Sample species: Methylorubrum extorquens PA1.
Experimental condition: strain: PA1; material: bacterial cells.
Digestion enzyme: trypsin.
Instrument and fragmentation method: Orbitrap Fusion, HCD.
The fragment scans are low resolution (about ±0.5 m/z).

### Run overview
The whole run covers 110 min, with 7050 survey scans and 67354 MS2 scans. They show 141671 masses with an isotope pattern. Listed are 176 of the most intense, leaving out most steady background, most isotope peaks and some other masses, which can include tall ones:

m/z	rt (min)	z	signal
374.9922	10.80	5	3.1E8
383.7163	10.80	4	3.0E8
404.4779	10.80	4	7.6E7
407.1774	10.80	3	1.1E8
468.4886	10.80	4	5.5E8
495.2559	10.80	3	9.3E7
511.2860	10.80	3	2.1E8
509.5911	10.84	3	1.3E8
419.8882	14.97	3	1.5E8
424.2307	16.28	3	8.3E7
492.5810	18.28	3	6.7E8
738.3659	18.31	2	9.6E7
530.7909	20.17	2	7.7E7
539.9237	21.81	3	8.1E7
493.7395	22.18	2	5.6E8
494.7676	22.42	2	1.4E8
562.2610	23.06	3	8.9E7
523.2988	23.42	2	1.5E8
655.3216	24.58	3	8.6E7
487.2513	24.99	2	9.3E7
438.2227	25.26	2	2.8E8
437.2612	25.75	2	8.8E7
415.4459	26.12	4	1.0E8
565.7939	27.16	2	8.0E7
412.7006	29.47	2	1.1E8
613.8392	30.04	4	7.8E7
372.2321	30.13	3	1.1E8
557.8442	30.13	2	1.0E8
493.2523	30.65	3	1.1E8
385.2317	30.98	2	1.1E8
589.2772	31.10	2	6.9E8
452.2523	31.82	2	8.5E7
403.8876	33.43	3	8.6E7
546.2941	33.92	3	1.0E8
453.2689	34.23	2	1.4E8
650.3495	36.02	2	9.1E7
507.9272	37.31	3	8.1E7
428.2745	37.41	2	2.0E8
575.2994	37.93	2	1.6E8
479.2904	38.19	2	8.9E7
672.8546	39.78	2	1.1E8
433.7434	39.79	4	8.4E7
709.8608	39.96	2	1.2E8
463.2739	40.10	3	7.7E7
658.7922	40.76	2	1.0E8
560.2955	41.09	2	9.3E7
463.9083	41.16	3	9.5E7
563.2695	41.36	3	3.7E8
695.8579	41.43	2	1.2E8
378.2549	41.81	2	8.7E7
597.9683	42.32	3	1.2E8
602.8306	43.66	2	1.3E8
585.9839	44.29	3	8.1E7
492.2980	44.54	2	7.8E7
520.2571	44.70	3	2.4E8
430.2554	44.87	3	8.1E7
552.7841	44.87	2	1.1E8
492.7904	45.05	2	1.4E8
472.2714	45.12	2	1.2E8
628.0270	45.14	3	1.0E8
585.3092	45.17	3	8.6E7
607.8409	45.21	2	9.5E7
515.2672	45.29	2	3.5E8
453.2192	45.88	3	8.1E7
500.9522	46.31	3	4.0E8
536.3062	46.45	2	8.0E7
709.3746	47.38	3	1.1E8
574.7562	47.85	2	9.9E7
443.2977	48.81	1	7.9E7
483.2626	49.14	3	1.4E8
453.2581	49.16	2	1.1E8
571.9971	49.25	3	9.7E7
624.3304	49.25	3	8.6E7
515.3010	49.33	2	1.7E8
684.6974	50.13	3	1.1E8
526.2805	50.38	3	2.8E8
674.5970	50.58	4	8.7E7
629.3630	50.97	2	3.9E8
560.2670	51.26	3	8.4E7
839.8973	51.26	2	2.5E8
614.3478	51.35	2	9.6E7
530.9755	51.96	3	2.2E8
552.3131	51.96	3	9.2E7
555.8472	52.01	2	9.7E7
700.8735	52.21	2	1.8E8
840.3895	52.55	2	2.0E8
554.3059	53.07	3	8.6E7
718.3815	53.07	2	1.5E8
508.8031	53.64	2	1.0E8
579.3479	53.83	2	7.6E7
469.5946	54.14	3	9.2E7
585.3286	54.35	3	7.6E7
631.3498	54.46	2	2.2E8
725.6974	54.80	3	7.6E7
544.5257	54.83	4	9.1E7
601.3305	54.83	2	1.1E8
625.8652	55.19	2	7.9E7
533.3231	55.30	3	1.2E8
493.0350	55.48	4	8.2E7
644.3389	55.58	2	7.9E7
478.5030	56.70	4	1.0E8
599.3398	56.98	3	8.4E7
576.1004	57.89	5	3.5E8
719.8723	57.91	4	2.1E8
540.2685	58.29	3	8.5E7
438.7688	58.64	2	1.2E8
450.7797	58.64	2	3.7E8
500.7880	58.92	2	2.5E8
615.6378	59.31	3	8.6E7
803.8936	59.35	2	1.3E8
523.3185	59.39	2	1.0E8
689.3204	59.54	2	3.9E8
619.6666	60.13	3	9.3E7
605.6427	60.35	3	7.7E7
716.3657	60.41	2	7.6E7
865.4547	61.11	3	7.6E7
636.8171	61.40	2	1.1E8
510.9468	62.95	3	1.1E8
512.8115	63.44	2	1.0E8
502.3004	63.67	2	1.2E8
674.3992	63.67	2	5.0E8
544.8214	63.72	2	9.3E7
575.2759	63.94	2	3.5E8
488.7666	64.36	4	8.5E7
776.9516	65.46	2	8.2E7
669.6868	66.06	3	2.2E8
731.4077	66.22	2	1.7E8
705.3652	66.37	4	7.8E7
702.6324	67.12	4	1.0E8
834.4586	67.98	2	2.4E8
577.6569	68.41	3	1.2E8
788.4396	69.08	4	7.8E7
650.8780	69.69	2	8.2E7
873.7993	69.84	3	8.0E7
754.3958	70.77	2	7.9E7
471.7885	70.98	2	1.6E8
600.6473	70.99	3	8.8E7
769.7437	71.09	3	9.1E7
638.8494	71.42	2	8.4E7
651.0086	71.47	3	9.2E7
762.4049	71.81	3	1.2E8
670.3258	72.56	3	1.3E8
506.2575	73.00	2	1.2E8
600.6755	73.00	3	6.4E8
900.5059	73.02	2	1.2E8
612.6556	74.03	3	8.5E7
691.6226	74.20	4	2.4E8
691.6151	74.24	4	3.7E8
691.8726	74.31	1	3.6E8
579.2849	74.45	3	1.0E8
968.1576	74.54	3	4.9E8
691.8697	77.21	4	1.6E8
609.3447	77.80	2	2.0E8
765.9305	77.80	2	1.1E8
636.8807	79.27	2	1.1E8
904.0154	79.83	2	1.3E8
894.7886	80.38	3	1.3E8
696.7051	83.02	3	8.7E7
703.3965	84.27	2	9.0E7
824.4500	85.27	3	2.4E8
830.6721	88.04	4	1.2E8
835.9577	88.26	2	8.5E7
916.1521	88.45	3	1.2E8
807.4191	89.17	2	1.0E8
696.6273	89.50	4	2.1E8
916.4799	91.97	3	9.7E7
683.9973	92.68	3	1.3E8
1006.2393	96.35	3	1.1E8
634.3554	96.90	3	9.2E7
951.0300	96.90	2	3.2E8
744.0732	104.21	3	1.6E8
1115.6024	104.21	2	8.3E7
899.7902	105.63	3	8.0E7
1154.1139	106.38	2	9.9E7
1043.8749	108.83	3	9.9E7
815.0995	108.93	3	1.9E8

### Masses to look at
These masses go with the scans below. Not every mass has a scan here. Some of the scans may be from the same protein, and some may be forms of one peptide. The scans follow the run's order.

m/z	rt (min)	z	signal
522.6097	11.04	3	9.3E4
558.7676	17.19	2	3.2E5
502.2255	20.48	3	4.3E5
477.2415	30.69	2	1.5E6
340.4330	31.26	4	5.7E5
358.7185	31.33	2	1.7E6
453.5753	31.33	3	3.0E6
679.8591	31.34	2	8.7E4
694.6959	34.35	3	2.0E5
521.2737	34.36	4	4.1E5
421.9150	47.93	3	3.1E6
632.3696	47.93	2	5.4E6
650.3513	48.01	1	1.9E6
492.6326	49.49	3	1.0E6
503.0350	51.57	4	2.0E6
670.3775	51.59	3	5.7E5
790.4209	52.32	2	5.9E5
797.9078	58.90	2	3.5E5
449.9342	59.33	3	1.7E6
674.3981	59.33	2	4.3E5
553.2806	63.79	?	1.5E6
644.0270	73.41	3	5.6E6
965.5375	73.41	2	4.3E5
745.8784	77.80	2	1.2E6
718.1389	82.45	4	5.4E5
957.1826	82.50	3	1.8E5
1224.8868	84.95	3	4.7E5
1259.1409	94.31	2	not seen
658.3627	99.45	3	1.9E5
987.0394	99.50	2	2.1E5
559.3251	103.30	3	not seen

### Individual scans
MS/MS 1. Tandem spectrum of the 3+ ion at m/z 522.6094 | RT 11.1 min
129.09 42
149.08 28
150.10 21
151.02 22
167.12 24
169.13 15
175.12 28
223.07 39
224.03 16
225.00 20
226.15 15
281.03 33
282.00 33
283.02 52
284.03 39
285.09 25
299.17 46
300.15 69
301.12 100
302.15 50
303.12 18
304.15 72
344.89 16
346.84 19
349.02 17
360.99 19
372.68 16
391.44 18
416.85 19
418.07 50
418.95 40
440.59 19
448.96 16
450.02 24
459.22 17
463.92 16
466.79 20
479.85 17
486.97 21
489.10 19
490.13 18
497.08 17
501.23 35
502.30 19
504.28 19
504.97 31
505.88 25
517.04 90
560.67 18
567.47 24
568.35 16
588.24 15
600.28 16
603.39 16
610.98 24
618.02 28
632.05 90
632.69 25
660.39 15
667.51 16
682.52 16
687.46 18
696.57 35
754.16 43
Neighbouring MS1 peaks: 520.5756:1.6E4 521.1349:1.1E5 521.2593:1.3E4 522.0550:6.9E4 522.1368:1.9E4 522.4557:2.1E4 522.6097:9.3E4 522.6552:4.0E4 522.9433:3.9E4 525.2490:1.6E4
Candidates:
#1 RGRPPAAEAGVAEER [98%]
From: Transcriptional regulator, TetR family (Mchl_3915, B7KYH6, Methylorubrum extorquens)
Peak annotations:
m/z 632.05: b13^2+
m/z 304.15: y2
m/z 283.02: b5^2+
m/z 418.07: b8^2+
m/z 129.09: a1
m/z 696.57: b14^2+
m/z 175.12: y1
m/z 567.47: b12^2+
m/z 504.28: y4
m/z 603.39: y5
m/z 660.39: y6

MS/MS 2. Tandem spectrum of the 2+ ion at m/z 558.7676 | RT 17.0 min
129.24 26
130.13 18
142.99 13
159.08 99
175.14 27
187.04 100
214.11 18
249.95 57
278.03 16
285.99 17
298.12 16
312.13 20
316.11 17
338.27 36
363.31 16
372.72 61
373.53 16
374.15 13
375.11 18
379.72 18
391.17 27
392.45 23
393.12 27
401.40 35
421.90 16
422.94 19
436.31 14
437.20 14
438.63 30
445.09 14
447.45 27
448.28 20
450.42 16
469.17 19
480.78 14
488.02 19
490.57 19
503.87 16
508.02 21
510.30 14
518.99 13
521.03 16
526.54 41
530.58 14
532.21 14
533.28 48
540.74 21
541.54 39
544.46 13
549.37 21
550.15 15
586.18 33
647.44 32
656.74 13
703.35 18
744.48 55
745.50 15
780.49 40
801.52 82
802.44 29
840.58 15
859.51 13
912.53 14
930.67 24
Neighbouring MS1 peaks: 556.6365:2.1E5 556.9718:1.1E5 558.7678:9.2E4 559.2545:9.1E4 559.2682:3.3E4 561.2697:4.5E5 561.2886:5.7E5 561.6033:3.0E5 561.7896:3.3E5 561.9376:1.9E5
Candidates:
#1 DAEGPNGTTVR [99%]
From: Type II toxin-antitoxin system RatA family toxin (KEC54_15720, A0AAX3W972, Methylorubrum extorquens)
Peak annotations:
m/z 187.04: b2
m/z 159.08: a2
m/z 801.52: y8
m/z 372.72: y7^2+
m/z 744.48: y7
m/z 533.28: y5
m/z 401.40: y8^2+
m/z 647.44: y6
m/z 802.44: y8 iso1
m/z 175.14: y1
m/z 930.67: y9
m/z 375.11: y3
m/z 316.11: b3
m/z 298.12: b3-H2O
m/z 745.50: y7 iso1
m/z 912.53: y9-H2O

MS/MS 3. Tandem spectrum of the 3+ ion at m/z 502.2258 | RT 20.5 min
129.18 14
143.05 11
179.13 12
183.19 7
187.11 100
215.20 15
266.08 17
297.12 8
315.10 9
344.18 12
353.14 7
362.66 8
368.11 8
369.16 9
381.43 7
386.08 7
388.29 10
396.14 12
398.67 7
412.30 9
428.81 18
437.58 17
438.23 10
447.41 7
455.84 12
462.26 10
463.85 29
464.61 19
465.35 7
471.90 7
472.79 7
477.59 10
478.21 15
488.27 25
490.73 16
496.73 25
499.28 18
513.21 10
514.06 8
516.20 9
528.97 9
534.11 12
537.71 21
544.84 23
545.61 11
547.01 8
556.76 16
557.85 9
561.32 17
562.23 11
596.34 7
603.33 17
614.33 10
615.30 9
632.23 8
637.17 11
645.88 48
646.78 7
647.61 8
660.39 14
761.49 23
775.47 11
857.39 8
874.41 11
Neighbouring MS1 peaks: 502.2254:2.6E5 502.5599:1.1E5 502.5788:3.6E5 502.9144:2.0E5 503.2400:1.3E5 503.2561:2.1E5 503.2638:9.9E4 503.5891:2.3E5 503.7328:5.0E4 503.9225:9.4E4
Candidates:
#1 TISDIRQC(+57.02)GHASC(+57.02) [98%]
From: Putative periplasmic oxidoreductase thioredoxin domain (TK0001_1895, A0A2N9AMB3, Methylorubrum extorquens)
Peak annotations:
m/z 187.11: a2
m/z 645.88: y11^2+
m/z 544.84: y9^2+
m/z 266.08: y2
m/z 215.20: b2
m/z 179.13: y1
m/z 516.20: b9^2+
m/z 398.67: b7-H2O^2+

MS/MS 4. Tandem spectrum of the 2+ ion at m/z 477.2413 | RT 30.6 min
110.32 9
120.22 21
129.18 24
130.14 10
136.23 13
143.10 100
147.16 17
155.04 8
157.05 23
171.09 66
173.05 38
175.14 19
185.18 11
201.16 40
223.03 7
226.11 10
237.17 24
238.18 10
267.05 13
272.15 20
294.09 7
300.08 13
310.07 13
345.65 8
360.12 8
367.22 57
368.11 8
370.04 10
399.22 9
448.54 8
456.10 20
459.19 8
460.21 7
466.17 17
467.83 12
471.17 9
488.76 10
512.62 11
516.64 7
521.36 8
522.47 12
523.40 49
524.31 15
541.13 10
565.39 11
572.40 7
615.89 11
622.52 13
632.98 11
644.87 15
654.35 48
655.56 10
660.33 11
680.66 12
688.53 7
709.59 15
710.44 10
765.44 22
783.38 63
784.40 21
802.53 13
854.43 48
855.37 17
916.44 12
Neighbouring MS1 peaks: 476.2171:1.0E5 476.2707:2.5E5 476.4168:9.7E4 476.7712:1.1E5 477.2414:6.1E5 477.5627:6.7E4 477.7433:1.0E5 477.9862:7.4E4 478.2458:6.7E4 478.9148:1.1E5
Candidates:
#1 VAEMGVGYK [99%]
From: Type II toxin-antitoxin system RatA family toxin (KEC54_15720, A0AAX3W972, Methylorubrum extorquens)
Peak annotations:
m/z 143.10: a2
m/z 171.09: b2
m/z 783.38: y7
m/z 367.22: y3
m/z 523.40: y5
m/z 854.43: y8
m/z 654.35: y6
m/z 129.18: y1-H2O
m/z 784.40: y7 iso1
m/z 272.15: a3
m/z 147.16: y1
m/z 466.17: y4
m/z 855.37: y8 iso1
m/z 524.31: y5 iso1
m/z 300.08: b3
m/z 136.23: imm. Y
m/z 310.07: y2
m/z 368.11: y3 iso1

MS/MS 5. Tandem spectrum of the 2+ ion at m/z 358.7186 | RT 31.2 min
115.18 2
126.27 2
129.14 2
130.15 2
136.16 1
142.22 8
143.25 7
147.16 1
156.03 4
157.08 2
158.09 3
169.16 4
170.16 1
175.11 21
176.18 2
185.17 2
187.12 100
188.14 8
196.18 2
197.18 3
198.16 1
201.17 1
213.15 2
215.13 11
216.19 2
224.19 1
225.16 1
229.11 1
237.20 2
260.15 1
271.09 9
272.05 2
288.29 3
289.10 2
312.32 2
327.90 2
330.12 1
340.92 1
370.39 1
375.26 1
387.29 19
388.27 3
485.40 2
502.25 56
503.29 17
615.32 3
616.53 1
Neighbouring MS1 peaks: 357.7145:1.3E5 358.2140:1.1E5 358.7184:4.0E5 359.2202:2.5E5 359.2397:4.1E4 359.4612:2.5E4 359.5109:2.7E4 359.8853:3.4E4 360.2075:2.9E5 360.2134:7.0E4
Candidates:
#1 LTNALGK [35%]
From: UPF0104 family protein (BK022_07340, A0A1S1P6C8, Methylorubrum extorquens), if the peptide is right
Peak annotations:
m/z 187.12: a2
m/z 502.25: y5
m/z 503.29: y5 iso1
m/z 215.13: b2
m/z 197.18: b2-H2O
m/z 129.14: y1-H2O

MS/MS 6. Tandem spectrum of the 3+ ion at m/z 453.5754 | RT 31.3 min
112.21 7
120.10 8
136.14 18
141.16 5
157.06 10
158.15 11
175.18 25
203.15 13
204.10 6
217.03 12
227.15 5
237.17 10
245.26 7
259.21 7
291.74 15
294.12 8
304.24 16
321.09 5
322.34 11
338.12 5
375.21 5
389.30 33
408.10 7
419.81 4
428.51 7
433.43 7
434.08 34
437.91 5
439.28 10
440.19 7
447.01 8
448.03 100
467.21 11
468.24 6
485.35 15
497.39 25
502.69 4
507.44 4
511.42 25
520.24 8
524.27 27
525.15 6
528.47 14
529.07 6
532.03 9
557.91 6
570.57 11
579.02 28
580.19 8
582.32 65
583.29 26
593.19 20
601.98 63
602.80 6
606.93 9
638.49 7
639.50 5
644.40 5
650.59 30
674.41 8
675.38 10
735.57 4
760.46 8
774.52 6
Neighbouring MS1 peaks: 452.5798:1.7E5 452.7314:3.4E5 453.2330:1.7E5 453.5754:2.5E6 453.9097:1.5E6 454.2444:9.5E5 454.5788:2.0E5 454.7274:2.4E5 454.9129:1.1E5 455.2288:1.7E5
Candidates:
#1 RFYGPRPFYR [99%]
From: Uncharacterized protein (KEC54_14535, A0AAX3W8S4, Methylorubrum extorquens)
Peak annotations:
m/z 582.32: y4
m/z 601.98: y9^2+
m/z 389.30: b6^2+
m/z 524.27: b4
m/z 583.29: y4 iso1
m/z 175.18: y1
m/z 511.42: b8^2+
m/z 136.14: imm. Y
m/z 304.24: b2
m/z 485.35: y3
m/z 291.74: y4^2+
m/z 528.47: y8^2+
m/z 158.15: y1-NH3
m/z 467.21: b3 or y3-H2O
m/z 439.28: a3
m/z 760.46: b6-NH3
m/z 120.10: imm. F
m/z 447.01: y7^2+
m/z 525.15: b4 iso1
m/z 338.12: y2

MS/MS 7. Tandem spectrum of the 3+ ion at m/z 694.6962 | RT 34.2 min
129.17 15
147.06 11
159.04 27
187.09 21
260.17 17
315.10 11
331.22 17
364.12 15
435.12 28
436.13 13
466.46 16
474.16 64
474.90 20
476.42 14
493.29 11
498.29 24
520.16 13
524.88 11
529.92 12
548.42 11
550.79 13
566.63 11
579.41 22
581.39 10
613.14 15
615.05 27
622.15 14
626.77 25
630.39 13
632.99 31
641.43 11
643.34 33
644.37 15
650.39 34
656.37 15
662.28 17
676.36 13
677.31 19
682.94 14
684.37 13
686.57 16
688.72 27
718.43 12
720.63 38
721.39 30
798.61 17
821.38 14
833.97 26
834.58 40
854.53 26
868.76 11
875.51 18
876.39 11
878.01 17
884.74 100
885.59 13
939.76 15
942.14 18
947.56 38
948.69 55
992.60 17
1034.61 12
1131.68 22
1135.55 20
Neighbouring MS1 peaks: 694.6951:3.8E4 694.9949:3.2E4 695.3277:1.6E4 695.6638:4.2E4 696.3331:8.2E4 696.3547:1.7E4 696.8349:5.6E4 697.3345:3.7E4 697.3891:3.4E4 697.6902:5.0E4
Candidates:
#1 DAQTARPGGPPSPEAAYLRK [99%]
From: LytTR family transcriptional regulator (Mchl_1734, B7KU92, Methylorubrum extorquens)
Peak annotations:
m/z 884.74: y17^2+
m/z 474.16: y8^2+
m/z 948.69: y18^2+
m/z 947.56: y8
m/z 720.63: y14^2+
m/z 650.39: y5
m/z 643.34: b6 or y12^2+
m/z 632.99: y18^3+
m/z 615.05: y11^2+
m/z 688.72: prec-H2O^3+
m/z 159.04: a2
m/z 833.97: y16^2+ or b17^2+
m/z 854.53: b9
m/z 579.41: y4
m/z 1131.68: y10
m/z 187.09: b2
m/z 1135.55: b12
m/z 798.61: y15^2+
m/z 476.42: b10^2+
m/z 1034.61: y9
m/z 524.88: b11^2+
m/z 147.06: y1
m/z 315.10: b3
m/z 566.63: y10^2+

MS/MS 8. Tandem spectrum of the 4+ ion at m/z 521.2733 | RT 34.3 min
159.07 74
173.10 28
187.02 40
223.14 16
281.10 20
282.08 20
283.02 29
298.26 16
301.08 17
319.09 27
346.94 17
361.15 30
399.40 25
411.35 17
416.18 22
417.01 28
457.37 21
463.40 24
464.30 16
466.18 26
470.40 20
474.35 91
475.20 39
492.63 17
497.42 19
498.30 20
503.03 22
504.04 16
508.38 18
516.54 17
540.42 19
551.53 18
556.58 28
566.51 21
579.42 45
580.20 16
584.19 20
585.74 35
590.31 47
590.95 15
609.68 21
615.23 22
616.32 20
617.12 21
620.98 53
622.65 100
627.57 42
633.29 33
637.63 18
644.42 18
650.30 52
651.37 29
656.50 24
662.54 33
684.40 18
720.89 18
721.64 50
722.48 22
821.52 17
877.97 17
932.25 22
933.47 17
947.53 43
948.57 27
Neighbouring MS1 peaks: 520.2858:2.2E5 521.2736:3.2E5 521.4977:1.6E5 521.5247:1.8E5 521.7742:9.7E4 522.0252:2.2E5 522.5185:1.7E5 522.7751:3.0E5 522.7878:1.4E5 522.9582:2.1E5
Same neutral mass as scan 7, in a different charge state and at about the same time. Recurring here: that scan's b2, y4, y5, y8, y8^2+ and y10^2+.
Candidates:
#1 DAQTARPGGPPSPEAAYLRK [99%]
From: LytTR family transcriptional regulator (Mchl_1734, B7KU92, Methylorubrum extorquens)
Peak annotations:
m/z 474.35: y8^2+
m/z 159.07: a2
m/z 650.30: y5
m/z 721.64: y6
m/z 590.31: y17^3+
m/z 579.42: y4
m/z 947.53: y8
m/z 187.02: b2
m/z 651.37: y5 iso1
m/z 399.40: b8^2+ or y3-NH3
m/z 615.23: y11^2+ or a6
m/z 722.48: y6 iso1
m/z 416.18: b4 or y3
m/z 566.51: y10^2+
m/z 617.12: b13^2+

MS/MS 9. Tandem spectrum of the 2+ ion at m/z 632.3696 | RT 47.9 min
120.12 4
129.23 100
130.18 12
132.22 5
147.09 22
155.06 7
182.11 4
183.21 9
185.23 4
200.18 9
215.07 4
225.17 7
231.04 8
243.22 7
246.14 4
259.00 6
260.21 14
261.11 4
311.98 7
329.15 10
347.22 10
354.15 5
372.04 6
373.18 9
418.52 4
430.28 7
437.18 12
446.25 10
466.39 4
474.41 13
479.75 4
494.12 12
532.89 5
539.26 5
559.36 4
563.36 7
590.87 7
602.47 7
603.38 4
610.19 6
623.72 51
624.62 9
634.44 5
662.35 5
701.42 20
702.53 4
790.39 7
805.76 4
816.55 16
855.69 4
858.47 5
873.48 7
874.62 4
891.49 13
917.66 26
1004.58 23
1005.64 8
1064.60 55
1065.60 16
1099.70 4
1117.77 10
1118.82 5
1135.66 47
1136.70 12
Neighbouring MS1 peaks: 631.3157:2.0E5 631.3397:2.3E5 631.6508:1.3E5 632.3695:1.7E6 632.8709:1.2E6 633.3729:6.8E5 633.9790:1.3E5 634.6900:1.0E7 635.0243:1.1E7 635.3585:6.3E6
Candidates:
#1 KAFTDVQTLIK [99%]
From: Putative periplasmic oxidoreductase thioredoxin domain (TK0001_1895, A0A2N9AMB3, Methylorubrum extorquens)
Peak annotations:
m/z 129.23: y1-H2O
m/z 1064.60: y9
m/z 623.72: prec-H2O^2+
m/z 1135.66: y10
m/z 917.66: y8
m/z 1004.58: b9
m/z 147.09: y1
m/z 701.42: y6
m/z 1065.60: y9 iso1
m/z 816.55: y7
m/z 260.21: y2
m/z 474.41: y4
m/z 891.49: b8
m/z 1136.70: y10 iso1
m/z 1117.77: b10
m/z 347.22: b3
m/z 446.25: b8^2+
m/z 329.15: b3-H2O
m/z 200.18: b2
m/z 183.21: b2-NH3
m/z 373.18: y3
m/z 1005.64: b9 iso1
m/z 602.47: y5
m/z 873.48: b8-H2O
m/z 563.36: b5
m/z 243.22: y2-NH3
m/z 430.28: b4-H2O
m/z 790.39: b7
m/z 662.35: b6
m/z 1118.82: b10 iso1
m/z 532.89: y9^2+
m/z 634.44: a6
m/z 182.11: b2-H2O
m/z 702.53: y6 iso1
m/z 1099.70: b10-H2O
m/z 120.12: imm. F
m/z 874.62: b8-H2O iso1

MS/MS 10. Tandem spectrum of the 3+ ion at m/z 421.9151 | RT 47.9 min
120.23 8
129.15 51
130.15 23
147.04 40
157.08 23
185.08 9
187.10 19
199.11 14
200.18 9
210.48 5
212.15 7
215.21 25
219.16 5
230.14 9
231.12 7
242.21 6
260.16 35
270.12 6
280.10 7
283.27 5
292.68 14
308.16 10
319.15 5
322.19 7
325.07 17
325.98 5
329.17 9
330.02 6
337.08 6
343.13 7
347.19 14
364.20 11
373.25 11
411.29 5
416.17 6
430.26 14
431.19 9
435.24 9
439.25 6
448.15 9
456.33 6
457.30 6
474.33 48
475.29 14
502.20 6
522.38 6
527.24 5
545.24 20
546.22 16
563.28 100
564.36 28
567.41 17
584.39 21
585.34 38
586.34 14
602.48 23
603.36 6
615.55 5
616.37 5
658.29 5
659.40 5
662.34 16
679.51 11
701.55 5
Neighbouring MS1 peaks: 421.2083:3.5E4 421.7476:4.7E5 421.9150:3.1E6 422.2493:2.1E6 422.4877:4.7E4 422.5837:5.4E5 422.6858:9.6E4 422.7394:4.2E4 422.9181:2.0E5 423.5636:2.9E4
The same neutral mass as scan 9, in a different charge state and at about the same time. The peaks in common include scan 9's b5, b6, y1, y2, y3, y4, y5 and y6.
Candidates:
#1 KAFTDVQTLIK [99%]
From: Putative periplasmic oxidoreductase thioredoxin domain (TK0001_1895, A0A2N9AMB3, Methylorubrum extorquens)
Peak annotations:
m/z 563.28: b5
m/z 129.15: y1-H2O
m/z 474.33: y4
m/z 147.04: y1
m/z 585.34: y5-NH3
m/z 260.16: y2
m/z 564.36: b5 iso1
m/z 602.48: y5
m/z 584.39: y5-H2O
m/z 545.24: b5-H2O
m/z 187.10: y3^2+
m/z 662.34: b6
m/z 430.26: b4-H2O
m/z 347.19: b3
m/z 586.34: y5-NH3 iso1
m/z 475.29: y4 iso1
m/z 373.25: y3
m/z 448.15: b4
m/z 329.17: b3-H2O
m/z 456.33: y4-H2O
m/z 242.21: y2-H2O
m/z 603.36: y5 iso1
m/z 701.55: y6
m/z 319.15: a3

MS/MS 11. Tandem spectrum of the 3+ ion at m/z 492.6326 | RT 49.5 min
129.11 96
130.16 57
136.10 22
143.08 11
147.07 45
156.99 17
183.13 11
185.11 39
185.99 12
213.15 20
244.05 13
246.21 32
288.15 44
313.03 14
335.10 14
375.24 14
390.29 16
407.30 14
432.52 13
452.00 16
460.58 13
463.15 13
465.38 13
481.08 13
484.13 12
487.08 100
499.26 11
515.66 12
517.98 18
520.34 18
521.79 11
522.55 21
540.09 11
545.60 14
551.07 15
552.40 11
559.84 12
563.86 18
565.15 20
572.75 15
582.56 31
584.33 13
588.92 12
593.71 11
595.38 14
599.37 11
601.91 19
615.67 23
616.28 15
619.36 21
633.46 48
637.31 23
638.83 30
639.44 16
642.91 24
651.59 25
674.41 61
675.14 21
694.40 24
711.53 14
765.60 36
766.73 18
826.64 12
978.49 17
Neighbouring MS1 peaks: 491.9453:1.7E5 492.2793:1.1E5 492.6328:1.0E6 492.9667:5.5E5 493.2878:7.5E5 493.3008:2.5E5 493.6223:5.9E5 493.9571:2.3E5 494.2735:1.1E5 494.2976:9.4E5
Candidates:
#1 KAIEGIVKDYLVK [99%]
From: Putative periplasmic oxidoreductase thioredoxin domain (TK0001_1895, A0A2N9AMB3, Methylorubrum extorquens)
Peak annotations:
m/z 487.08: prec-H2O^3+
m/z 129.11: y1-H2O
m/z 674.41: y12^2+
m/z 147.07: y1
m/z 765.60: y6
m/z 246.21: y2
m/z 582.56: y10^2+
m/z 638.83: y11^2+
m/z 637.31: y5
m/z 136.10: imm. Y
m/z 619.36: y5-H2O
m/z 522.55: y4
m/z 517.98: y9^2+
m/z 766.73: y6 iso1
m/z 711.53: b7
m/z 499.26: b5
m/z 183.13: b2-NH3

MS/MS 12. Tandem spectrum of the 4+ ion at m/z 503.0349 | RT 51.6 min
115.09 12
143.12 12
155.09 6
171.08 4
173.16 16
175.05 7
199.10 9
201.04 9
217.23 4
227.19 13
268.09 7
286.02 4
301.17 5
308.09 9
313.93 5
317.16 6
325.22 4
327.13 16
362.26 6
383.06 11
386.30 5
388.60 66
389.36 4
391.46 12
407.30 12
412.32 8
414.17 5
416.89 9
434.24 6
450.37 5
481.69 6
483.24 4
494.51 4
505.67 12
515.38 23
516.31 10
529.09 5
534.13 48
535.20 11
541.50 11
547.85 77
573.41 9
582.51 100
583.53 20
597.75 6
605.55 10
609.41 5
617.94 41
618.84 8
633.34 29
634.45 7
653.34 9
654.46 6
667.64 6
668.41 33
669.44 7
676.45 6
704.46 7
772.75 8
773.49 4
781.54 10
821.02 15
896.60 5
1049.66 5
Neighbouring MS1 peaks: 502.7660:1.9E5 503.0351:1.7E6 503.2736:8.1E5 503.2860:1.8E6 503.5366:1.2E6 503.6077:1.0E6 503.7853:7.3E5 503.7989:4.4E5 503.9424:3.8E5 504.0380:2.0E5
Candidates:
#1 AAPEPPLVAPGLDKHVIER [99%]
From: UPF0104 family protein (BK022_07340, A0A1S1P6C8, Methylorubrum extorquens)
Peak annotations:
m/z 582.51: y10^2+
m/z 547.85: y15^3+
m/z 388.60: y10^3+
m/z 534.13: y9^2+
m/z 617.94: y11^2+
m/z 515.38: y14^3+
m/z 327.13: y5^2+
m/z 821.02: y15^2+
m/z 115.09: a2
m/z 505.67: y8^2+
m/z 143.12: b2
m/z 391.46: y6^2+
m/z 781.54: y6
m/z 653.34: y5
m/z 573.41: y10-H2O^2+
m/z 412.32: y11^3+
m/z 772.75: y14^2+
m/z 175.05: y1
m/z 667.64: y12^2+
m/z 676.45: b7
m/z 896.60: y7

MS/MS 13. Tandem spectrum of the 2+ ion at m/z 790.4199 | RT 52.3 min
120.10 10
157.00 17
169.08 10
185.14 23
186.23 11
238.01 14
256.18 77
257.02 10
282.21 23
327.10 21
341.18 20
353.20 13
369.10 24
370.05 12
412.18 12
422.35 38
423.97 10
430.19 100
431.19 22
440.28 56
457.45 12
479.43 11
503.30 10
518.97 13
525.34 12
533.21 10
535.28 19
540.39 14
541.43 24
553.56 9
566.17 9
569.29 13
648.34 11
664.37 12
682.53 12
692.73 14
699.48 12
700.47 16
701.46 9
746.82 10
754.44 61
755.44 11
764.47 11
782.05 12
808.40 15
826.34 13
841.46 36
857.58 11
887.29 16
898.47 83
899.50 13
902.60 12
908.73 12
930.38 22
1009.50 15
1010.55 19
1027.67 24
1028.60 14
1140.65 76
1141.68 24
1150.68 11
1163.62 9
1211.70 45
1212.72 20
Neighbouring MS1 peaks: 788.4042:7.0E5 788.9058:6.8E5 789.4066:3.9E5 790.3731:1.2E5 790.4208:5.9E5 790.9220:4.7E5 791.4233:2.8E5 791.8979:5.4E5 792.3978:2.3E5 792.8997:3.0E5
Candidates:
#1 SPALALEGSPVQPGEK [99%]
From: LytTR family transcriptional regulator (Mchl_1734, B7KU92, Methylorubrum extorquens)
Peak annotations:
m/z 430.19: y4
m/z 898.47: y9
m/z 256.18: b3
m/z 1140.65: y11
m/z 754.44: y7
m/z 440.28: b5
m/z 1211.70: y12
m/z 422.35: b5-H2O
m/z 841.46: y8
m/z 369.10: b4
m/z 1141.68: y11 iso1
m/z 1027.67: y10
m/z 185.14: b2
m/z 431.19: y4 iso1
m/z 1212.72: y12 iso1
m/z 341.18: a4
m/z 535.28: b6-H2O
m/z 1010.55: y10-NH3
m/z 808.40: b9-H2O
m/z 1009.50: y10-H2O
m/z 1028.60: y10 iso1
m/z 826.34: b9
m/z 899.50: y9 iso1
m/z 664.37: b7-H2O
m/z 525.34: a6
m/z 682.53: b7
m/z 1150.68: b12
m/z 755.44: y7 iso1

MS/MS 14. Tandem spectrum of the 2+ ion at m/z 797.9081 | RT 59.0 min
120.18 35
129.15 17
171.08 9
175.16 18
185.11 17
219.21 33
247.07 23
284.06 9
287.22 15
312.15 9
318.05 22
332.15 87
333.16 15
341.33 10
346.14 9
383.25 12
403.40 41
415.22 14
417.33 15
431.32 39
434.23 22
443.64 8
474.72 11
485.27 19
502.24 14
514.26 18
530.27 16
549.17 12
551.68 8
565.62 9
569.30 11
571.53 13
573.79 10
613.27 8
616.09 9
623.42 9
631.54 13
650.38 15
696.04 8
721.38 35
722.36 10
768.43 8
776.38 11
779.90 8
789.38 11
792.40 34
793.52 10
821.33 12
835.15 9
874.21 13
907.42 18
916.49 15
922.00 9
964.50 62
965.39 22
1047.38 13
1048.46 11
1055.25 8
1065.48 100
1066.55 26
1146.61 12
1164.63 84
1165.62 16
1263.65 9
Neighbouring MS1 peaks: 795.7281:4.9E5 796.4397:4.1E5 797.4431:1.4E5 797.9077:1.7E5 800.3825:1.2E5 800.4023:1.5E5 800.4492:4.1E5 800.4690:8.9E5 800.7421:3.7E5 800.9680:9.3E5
Candidates:
#1 LAFVVTGDAATDTASR [99%]
From: LytTR family transcriptional regulator (Mchl_1734, B7KU92, Methylorubrum extorquens)
Peak annotations:
m/z 1065.48: y11
m/z 332.15: b3
m/z 1164.63: y12
m/z 964.50: y10
m/z 431.32: b4
m/z 721.38: y7
m/z 120.18: imm. F
m/z 792.40: y8
m/z 1066.55: y11 iso1
m/z 965.39: y10 iso1
m/z 434.23: y4
m/z 907.42: y9
m/z 175.16: y1
m/z 185.11: b2
m/z 530.27: b5
m/z 1165.62: y12 iso1
m/z 333.16: y3
m/z 650.38: y6
m/z 549.17: y5
m/z 793.52: y8 iso1
m/z 722.36: y7 iso1
m/z 1263.65: y13

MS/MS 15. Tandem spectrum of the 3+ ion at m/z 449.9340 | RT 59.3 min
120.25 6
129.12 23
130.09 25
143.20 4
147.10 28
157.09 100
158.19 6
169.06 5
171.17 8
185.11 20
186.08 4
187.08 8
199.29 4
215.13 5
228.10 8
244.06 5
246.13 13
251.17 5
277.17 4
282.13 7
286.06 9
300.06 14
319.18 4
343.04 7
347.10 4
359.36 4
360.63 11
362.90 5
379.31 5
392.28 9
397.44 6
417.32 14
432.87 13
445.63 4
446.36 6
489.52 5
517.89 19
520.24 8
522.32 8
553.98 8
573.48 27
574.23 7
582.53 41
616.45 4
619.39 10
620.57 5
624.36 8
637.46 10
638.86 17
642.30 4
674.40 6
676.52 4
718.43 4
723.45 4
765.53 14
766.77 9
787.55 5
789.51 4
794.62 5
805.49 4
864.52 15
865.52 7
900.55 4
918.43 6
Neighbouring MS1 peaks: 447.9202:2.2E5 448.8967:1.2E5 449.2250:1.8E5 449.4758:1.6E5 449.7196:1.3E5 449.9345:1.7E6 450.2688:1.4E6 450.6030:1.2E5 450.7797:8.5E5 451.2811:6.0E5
Compared with scan 11, this peptide measures about 128.10 Da lighter. Shared peaks include that scan's y1, y2, y4, y5, y6, y9^2+, y10^2+ and y11^2+.
Candidates:
#1 AIEGIVKDYLVK [99%]
From: Putative periplasmic oxidoreductase thioredoxin domain (TK0001_1895, A0A2N9AMB3, Methylorubrum extorquens)
Peak annotations:
m/z 157.09: a2
m/z 582.53: y10^2+
m/z 147.10: y1
m/z 573.48: y10-H2O^2+
m/z 130.09: y1-NH3
m/z 129.12: y1-H2O
m/z 185.11: b2
m/z 517.89: y9^2+
m/z 638.86: y11^2+
m/z 864.52: y7
m/z 765.53: y6
m/z 246.13: y2
m/z 432.87: y7^2+
m/z 637.46: y5
m/z 619.39: y5-H2O
m/z 522.32: y4
m/z 865.52: y7 iso1
m/z 620.57: y5-H2O iso1
m/z 359.36: y3
m/z 319.18: y5^2+

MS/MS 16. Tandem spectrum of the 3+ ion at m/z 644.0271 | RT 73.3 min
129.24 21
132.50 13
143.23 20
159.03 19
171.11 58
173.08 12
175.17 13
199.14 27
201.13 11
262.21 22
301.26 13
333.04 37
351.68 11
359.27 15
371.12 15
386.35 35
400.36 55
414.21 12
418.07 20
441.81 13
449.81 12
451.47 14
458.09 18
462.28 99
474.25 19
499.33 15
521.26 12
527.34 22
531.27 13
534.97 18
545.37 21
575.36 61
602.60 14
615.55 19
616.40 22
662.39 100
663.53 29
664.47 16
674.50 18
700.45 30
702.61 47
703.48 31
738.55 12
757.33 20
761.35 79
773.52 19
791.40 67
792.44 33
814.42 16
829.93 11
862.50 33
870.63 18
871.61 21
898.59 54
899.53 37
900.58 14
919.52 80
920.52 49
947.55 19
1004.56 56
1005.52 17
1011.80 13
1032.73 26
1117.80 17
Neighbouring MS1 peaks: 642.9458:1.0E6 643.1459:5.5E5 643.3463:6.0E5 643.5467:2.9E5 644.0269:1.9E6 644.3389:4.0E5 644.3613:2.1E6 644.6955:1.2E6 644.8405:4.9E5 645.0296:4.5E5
Candidates:
#1 VVLKDFPVLGAESLEASR [99%]
From: Putative periplasmic oxidoreductase thioredoxin domain (TK0001_1895, A0A2N9AMB3, Methylorubrum extorquens)
Peak annotations:
m/z 662.39: y6
m/z 462.28: y4
m/z 919.52: y9
m/z 791.40: y7
m/z 575.36: y5
m/z 171.11: a2
m/z 400.36: b7^2+
m/z 898.59: b8
m/z 920.52: y9 iso1
m/z 702.61: b6
m/z 899.53: b8 iso1
m/z 333.04: y3
m/z 792.44: y7 iso1
m/z 862.50: y8
m/z 663.53: y6 iso1
m/z 199.14: b2
m/z 262.21: y2
m/z 674.50: a6
m/z 534.97: b10^2+
m/z 870.63: a8
m/z 175.17: y1
m/z 1011.80: b9
m/z 449.81: b8^2+
m/z 351.68: b6^2+

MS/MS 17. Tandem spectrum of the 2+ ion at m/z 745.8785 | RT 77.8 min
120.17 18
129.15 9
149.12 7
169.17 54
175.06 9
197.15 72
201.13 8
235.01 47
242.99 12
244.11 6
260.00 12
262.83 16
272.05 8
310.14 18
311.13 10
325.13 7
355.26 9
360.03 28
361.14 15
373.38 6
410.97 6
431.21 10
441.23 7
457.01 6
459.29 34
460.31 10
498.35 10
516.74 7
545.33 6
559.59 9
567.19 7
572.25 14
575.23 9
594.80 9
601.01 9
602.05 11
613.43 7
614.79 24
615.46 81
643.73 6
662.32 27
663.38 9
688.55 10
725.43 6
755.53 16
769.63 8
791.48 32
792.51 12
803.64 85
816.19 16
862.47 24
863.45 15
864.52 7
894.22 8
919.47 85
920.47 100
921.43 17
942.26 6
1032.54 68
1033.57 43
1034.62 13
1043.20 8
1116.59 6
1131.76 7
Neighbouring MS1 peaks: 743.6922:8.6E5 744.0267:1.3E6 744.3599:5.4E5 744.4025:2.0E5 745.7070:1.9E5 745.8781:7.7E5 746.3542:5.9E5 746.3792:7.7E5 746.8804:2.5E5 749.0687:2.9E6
Against scan 16, the neutral mass is about 439.32 Da lighter. Recurring here: scan 16's y1, y5, y6, y7, y8 and y9. Moved by the same mass: scan 16's b8 to 459.29 (b4 here), b9 to 572.25 (b5 here).
Candidates:
#1 DFPVLGAESLEASR [99%]
From: Putative periplasmic oxidoreductase thioredoxin domain (TK0001_1895, A0A2N9AMB3, Methylorubrum extorquens)
Peak annotations:
m/z 919.47: y9
m/z 1032.54: y10
m/z 235.01: a2
m/z 1033.57: y10 iso1
m/z 459.29: b4
m/z 791.48: y7
m/z 360.03: b3
m/z 662.32: y6
m/z 614.79: y12^2+
m/z 862.47: y8
m/z 120.17: imm. F
m/z 863.45: y8 iso1
m/z 572.25: b5
m/z 792.51: y7 iso1
m/z 460.31: b4 iso1
m/z 688.55: y13^2+
m/z 431.21: a4
m/z 175.06: y1
m/z 663.38: y6 iso1
m/z 575.23: y5
m/z 516.74: y10^2+
m/z 1131.76: y11
m/z 441.23: b4-H2O

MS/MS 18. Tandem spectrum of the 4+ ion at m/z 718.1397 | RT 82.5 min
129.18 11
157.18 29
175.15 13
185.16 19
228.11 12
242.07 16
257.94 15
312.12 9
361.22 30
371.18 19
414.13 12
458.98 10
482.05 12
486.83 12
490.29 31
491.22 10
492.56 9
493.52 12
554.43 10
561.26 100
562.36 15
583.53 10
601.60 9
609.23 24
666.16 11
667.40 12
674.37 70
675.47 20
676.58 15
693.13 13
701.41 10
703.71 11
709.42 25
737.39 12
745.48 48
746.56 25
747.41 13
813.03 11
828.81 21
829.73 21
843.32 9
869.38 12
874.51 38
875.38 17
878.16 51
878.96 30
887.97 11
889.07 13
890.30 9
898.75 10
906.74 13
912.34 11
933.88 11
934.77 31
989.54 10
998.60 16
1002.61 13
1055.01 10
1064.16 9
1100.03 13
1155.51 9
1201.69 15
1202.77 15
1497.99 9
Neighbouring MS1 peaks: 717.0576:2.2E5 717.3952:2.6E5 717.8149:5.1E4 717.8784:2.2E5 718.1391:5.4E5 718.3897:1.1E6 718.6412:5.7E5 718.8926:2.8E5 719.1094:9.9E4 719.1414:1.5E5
Candidates:
#1 AIEGIVKDYLVKNPDVLQEAIAEGER [99%]
From: Putative periplasmic oxidoreductase thioredoxin domain (TK0001_1895, A0A2N9AMB3, Methylorubrum extorquens)
Peak annotations:
m/z 561.26: y5
m/z 674.37: y6
m/z 878.16: b16^2+
m/z 745.48: y7
m/z 874.51: y8
m/z 490.29: y4
m/z 934.77: b17^2+
m/z 361.22: y3
m/z 157.18: a2 or y1-H2O
m/z 709.42: b19^3+
m/z 746.56: y7 iso1
m/z 828.81: b15^2+
m/z 675.47: y6 iso1
m/z 185.16: b2
m/z 371.18: b4
m/z 875.38: y8 iso1
m/z 998.60: b18^2+
m/z 1201.69: b11
m/z 562.36: y5 iso1
m/z 1002.61: y9
m/z 175.15: y1
m/z 989.54: b9
m/z 491.22: y4 iso1
m/z 1155.51: b21^2+
m/z 601.60: b11^2+

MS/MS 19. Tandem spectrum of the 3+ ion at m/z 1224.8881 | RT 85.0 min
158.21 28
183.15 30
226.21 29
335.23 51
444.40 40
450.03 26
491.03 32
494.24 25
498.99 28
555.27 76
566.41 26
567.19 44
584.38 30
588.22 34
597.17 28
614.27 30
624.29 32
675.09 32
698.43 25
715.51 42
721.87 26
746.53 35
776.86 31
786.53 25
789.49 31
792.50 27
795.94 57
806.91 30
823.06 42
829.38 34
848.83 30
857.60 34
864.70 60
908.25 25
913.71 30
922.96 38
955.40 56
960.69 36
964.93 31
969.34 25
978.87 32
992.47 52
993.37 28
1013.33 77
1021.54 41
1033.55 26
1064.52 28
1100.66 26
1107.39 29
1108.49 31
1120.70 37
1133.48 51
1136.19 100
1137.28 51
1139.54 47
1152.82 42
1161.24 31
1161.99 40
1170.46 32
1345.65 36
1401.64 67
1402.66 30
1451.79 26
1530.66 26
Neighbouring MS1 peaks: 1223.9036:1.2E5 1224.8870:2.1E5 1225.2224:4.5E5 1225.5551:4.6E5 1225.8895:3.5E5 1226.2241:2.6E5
Candidates:
#1 EALTNSPHGIVAGNPNGDVTVVEFFDYNC(+57.02)GYC(+57.02)R [90%]
From: Putative periplasmic oxidoreductase thioredoxin domain (TK0001_1895, A0A2N9AMB3, Methylorubrum extorquens)
Peak annotations:
m/z 555.27: y4
m/z 1401.64: y10
m/z 992.47: y7
m/z 335.23: y2
m/z 715.51: y5
m/z 1120.70: y30^3+
m/z 829.38: y6
m/z 913.71: b19-H2O^2+
m/z 1402.66: y10 iso1
m/z 183.15: b2-H2O
m/z 1107.39: y8
m/z 158.21: y1-NH3
m/z 993.37: y7 iso1
m/z 1530.66: y11

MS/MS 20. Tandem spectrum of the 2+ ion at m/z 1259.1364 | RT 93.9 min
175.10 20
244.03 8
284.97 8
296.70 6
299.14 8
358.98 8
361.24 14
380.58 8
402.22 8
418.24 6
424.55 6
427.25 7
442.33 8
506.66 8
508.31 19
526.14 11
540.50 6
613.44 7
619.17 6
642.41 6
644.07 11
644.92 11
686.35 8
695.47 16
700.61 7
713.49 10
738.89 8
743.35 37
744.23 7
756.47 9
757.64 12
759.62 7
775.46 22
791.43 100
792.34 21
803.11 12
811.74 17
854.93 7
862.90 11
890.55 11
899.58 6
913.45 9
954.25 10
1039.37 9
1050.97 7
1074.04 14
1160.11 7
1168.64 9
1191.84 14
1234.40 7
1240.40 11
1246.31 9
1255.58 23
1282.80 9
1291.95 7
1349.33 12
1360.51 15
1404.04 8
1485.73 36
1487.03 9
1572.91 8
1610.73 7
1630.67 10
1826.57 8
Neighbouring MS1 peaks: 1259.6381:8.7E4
Candidates:
#1 LTLDGFGALGSPPASATAVPADFADR [90%]
From: LytTR family transcriptional regulator (Mchl_1734, B7KU92, Methylorubrum extorquens)
Peak annotations:
m/z 791.43: y7
m/z 743.35: y15^2+
m/z 1485.73: y15
m/z 775.46: b8
m/z 792.34: y7 iso1
m/z 175.10: y1
m/z 508.31: y4
m/z 361.24: y3
m/z 890.55: y8
m/z 1572.91: y16
m/z 686.35: b7-H2O

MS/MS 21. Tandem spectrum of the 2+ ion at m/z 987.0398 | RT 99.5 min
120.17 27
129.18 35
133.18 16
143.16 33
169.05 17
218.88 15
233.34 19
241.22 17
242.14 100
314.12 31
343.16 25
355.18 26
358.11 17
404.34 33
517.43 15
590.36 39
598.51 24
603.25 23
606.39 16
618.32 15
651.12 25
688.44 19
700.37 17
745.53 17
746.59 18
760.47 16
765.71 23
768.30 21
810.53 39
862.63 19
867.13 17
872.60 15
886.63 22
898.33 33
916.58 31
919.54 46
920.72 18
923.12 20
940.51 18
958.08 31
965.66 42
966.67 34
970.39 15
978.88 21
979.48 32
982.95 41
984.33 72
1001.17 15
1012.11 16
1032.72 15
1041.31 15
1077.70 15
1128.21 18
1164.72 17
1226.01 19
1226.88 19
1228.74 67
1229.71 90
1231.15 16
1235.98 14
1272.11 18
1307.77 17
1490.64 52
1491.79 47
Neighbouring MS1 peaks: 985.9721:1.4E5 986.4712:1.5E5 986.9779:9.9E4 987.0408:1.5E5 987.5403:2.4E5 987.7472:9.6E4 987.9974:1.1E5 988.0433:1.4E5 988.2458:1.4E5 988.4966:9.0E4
Relative to scan 16, the neutral mass is about 43.01 Da heavier. The peaks in common include scan 16's y8 and y9. Shifted by that mass: that scan's b2 to 242.14, b6 to 745.53.
Candidates:
#1 (+43.01)-VVLKDFPVLGAESLEASR [85%]
From: Putative periplasmic oxidoreductase thioredoxin domain (TK0001_1895, A0A2N9AMB3, Methylorubrum extorquens)
Peak annotations:
m/z 242.14: b2
m/z 1228.74: y12
m/z 1490.64: y14
m/z 1491.79: y14 iso1
m/z 919.54: y9
m/z 143.16: b1
m/z 120.17: imm. F
m/z 355.18: b3
m/z 598.51: b5
m/z 688.44: y13^2+
m/z 862.63: y8
m/z 920.72: y9 iso1
m/z 1164.72: b11-H2O
m/z 745.53: b6
m/z 1032.72: y10

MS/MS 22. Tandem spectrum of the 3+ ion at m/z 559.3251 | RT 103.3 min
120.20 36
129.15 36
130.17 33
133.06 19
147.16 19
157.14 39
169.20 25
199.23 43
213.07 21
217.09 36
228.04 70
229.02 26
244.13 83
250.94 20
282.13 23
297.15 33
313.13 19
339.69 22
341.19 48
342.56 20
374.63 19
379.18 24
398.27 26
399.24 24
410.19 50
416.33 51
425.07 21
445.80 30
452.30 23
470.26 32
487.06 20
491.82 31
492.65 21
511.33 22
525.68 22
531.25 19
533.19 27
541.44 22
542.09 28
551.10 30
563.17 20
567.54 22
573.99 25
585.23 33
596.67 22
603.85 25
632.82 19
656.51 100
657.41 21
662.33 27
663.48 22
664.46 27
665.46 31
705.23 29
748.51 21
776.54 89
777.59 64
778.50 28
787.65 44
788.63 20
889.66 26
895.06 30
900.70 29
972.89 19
Candidates:
#1 IHFPPLALMADLLPK [99%]
From: LytTR family transcriptional regulator (Mchl_1734, B7KU92, Methylorubrum extorquens)
Peak annotations:
m/z 656.51: y6
m/z 776.54: b7
m/z 244.13: y2
m/z 787.65: y7
m/z 129.15: y1-H2O
m/z 120.20: imm. F
m/z 585.23: y5
m/z 470.26: y4
m/z 705.23: b6 or y13-NH3^2+
m/z 900.70: y8
m/z 889.66: b8
m/z 398.27: b3
m/z 603.85: b11^2+
m/z 452.30: y4-H2O
m/z 657.41: y6 iso1
m/z 788.63: y7 iso1
m/z 147.16: y1

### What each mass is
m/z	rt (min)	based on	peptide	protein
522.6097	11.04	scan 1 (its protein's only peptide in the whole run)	RGRPPAAEAGVAEER	Transcriptional regulator, TetR family (B7KYH6) (rests on one peptide)
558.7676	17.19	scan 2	DAEGPNGTTVR	Type II toxin-antitoxin system RatA family toxin (A0AAX3W972)
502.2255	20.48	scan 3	TISDIRQC(+57.02)GHASC(+57.02)	Putative periplasmic oxidoreductase thioredoxin domain (A0A2N9AMB3)
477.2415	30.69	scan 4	VAEMGVGYK	Type II toxin-antitoxin system RatA family toxin (A0AAX3W972)
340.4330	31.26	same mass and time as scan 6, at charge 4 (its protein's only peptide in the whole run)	RFYGPRPFYR	Uncharacterized protein (A0AAX3W8S4) (rests on one peptide)
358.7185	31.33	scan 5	LTNALGK (only a guess)	UPF0104 family protein (A0A1S1P6C8), if the peptide is right
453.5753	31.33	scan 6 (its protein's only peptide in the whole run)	RFYGPRPFYR	Uncharacterized protein (A0AAX3W8S4) (rests on one peptide)
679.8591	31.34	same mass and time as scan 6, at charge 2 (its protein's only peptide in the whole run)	RFYGPRPFYR	Uncharacterized protein (A0AAX3W8S4) (rests on one peptide)
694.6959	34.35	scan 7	DAQTARPGGPPSPEAAYLRK	LytTR family transcriptional regulator (B7KU92)
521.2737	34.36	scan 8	DAQTARPGGPPSPEAAYLRK	LytTR family transcriptional regulator (B7KU92)
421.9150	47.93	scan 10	KAFTDVQTLIK	Putative periplasmic oxidoreductase thioredoxin domain (A0A2N9AMB3)
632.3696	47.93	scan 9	KAFTDVQTLIK	Putative periplasmic oxidoreductase thioredoxin domain (A0A2N9AMB3)
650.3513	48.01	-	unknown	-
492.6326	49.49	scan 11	KAIEGIVKDYLVK	Putative periplasmic oxidoreductase thioredoxin domain (A0A2N9AMB3)
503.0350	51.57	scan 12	AAPEPPLVAPGLDKHVIER	UPF0104 family protein (A0A1S1P6C8)
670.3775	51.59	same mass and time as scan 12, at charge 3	AAPEPPLVAPGLDKHVIER	UPF0104 family protein (A0A1S1P6C8)
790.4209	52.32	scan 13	SPALALEGSPVQPGEK	LytTR family transcriptional regulator (B7KU92)
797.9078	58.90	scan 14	LAFVVTGDAATDTASR	LytTR family transcriptional regulator (B7KU92)
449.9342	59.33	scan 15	AIEGIVKDYLVK	Putative periplasmic oxidoreductase thioredoxin domain (A0A2N9AMB3)
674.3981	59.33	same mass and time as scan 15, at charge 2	AIEGIVKDYLVK	Putative periplasmic oxidoreductase thioredoxin domain (A0A2N9AMB3)
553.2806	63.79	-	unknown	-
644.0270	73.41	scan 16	VVLKDFPVLGAESLEASR	Putative periplasmic oxidoreductase thioredoxin domain (A0A2N9AMB3)
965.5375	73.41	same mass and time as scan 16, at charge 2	VVLKDFPVLGAESLEASR	Putative periplasmic oxidoreductase thioredoxin domain (A0A2N9AMB3)
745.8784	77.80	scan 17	DFPVLGAESLEASR	Putative periplasmic oxidoreductase thioredoxin domain (A0A2N9AMB3)
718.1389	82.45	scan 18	AIEGIVKDYLVKNPDVLQEAIAEGER	Putative periplasmic oxidoreductase thioredoxin domain (A0A2N9AMB3)
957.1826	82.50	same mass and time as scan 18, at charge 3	AIEGIVKDYLVKNPDVLQEAIAEGER	Putative periplasmic oxidoreductase thioredoxin domain (A0A2N9AMB3)
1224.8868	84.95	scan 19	EALTNSPHGIVAGNPNGDVTVVEFFDYNC(+57.02)GYC(+57.02)R	Putative periplasmic oxidoreductase thioredoxin domain (A0A2N9AMB3)
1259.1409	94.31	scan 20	LTLDGFGALGSPPASATAVPADFADR	LytTR family transcriptional regulator (B7KU92)
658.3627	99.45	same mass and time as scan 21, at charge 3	(+43.01)-VVLKDFPVLGAESLEASR	Putative periplasmic oxidoreductase thioredoxin domain (A0A2N9AMB3)
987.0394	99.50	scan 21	(+43.01)-VVLKDFPVLGAESLEASR	Putative periplasmic oxidoreductase thioredoxin domain (A0A2N9AMB3)
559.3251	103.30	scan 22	IHFPPLALMADLLPK	LytTR family transcriptional regulator (B7KU92)

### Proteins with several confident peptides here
- Scans 2 and 4: 2 peptides of Type II toxin-antitoxin system RatA family toxin (KEC54_15720, A0AAX3W972, Methylorubrum extorquens). These scans cover residues 42-61 of its 152 residues.
- Scans 3, 9, 10, 11, 15, 16, 17, 18, 19 and 21: 8 peptides of Putative periplasmic oxidoreductase thioredoxin domain (TK0001_1895, A0A2N9AMB3, Methylorubrum extorquens). These scans cover residues 44-70, 89-132, 139-156 and 253-265 of its 265 residues.
- Scans 7, 8, 13, 14, 20 and 22: 5 peptides of LytTR family transcriptional regulator (Mchl_1734, B7KU92, Methylorubrum extorquens). These scans cover residues 37-51, 224-239, 552-577, 709-724 and 796-815 of its 945 residues.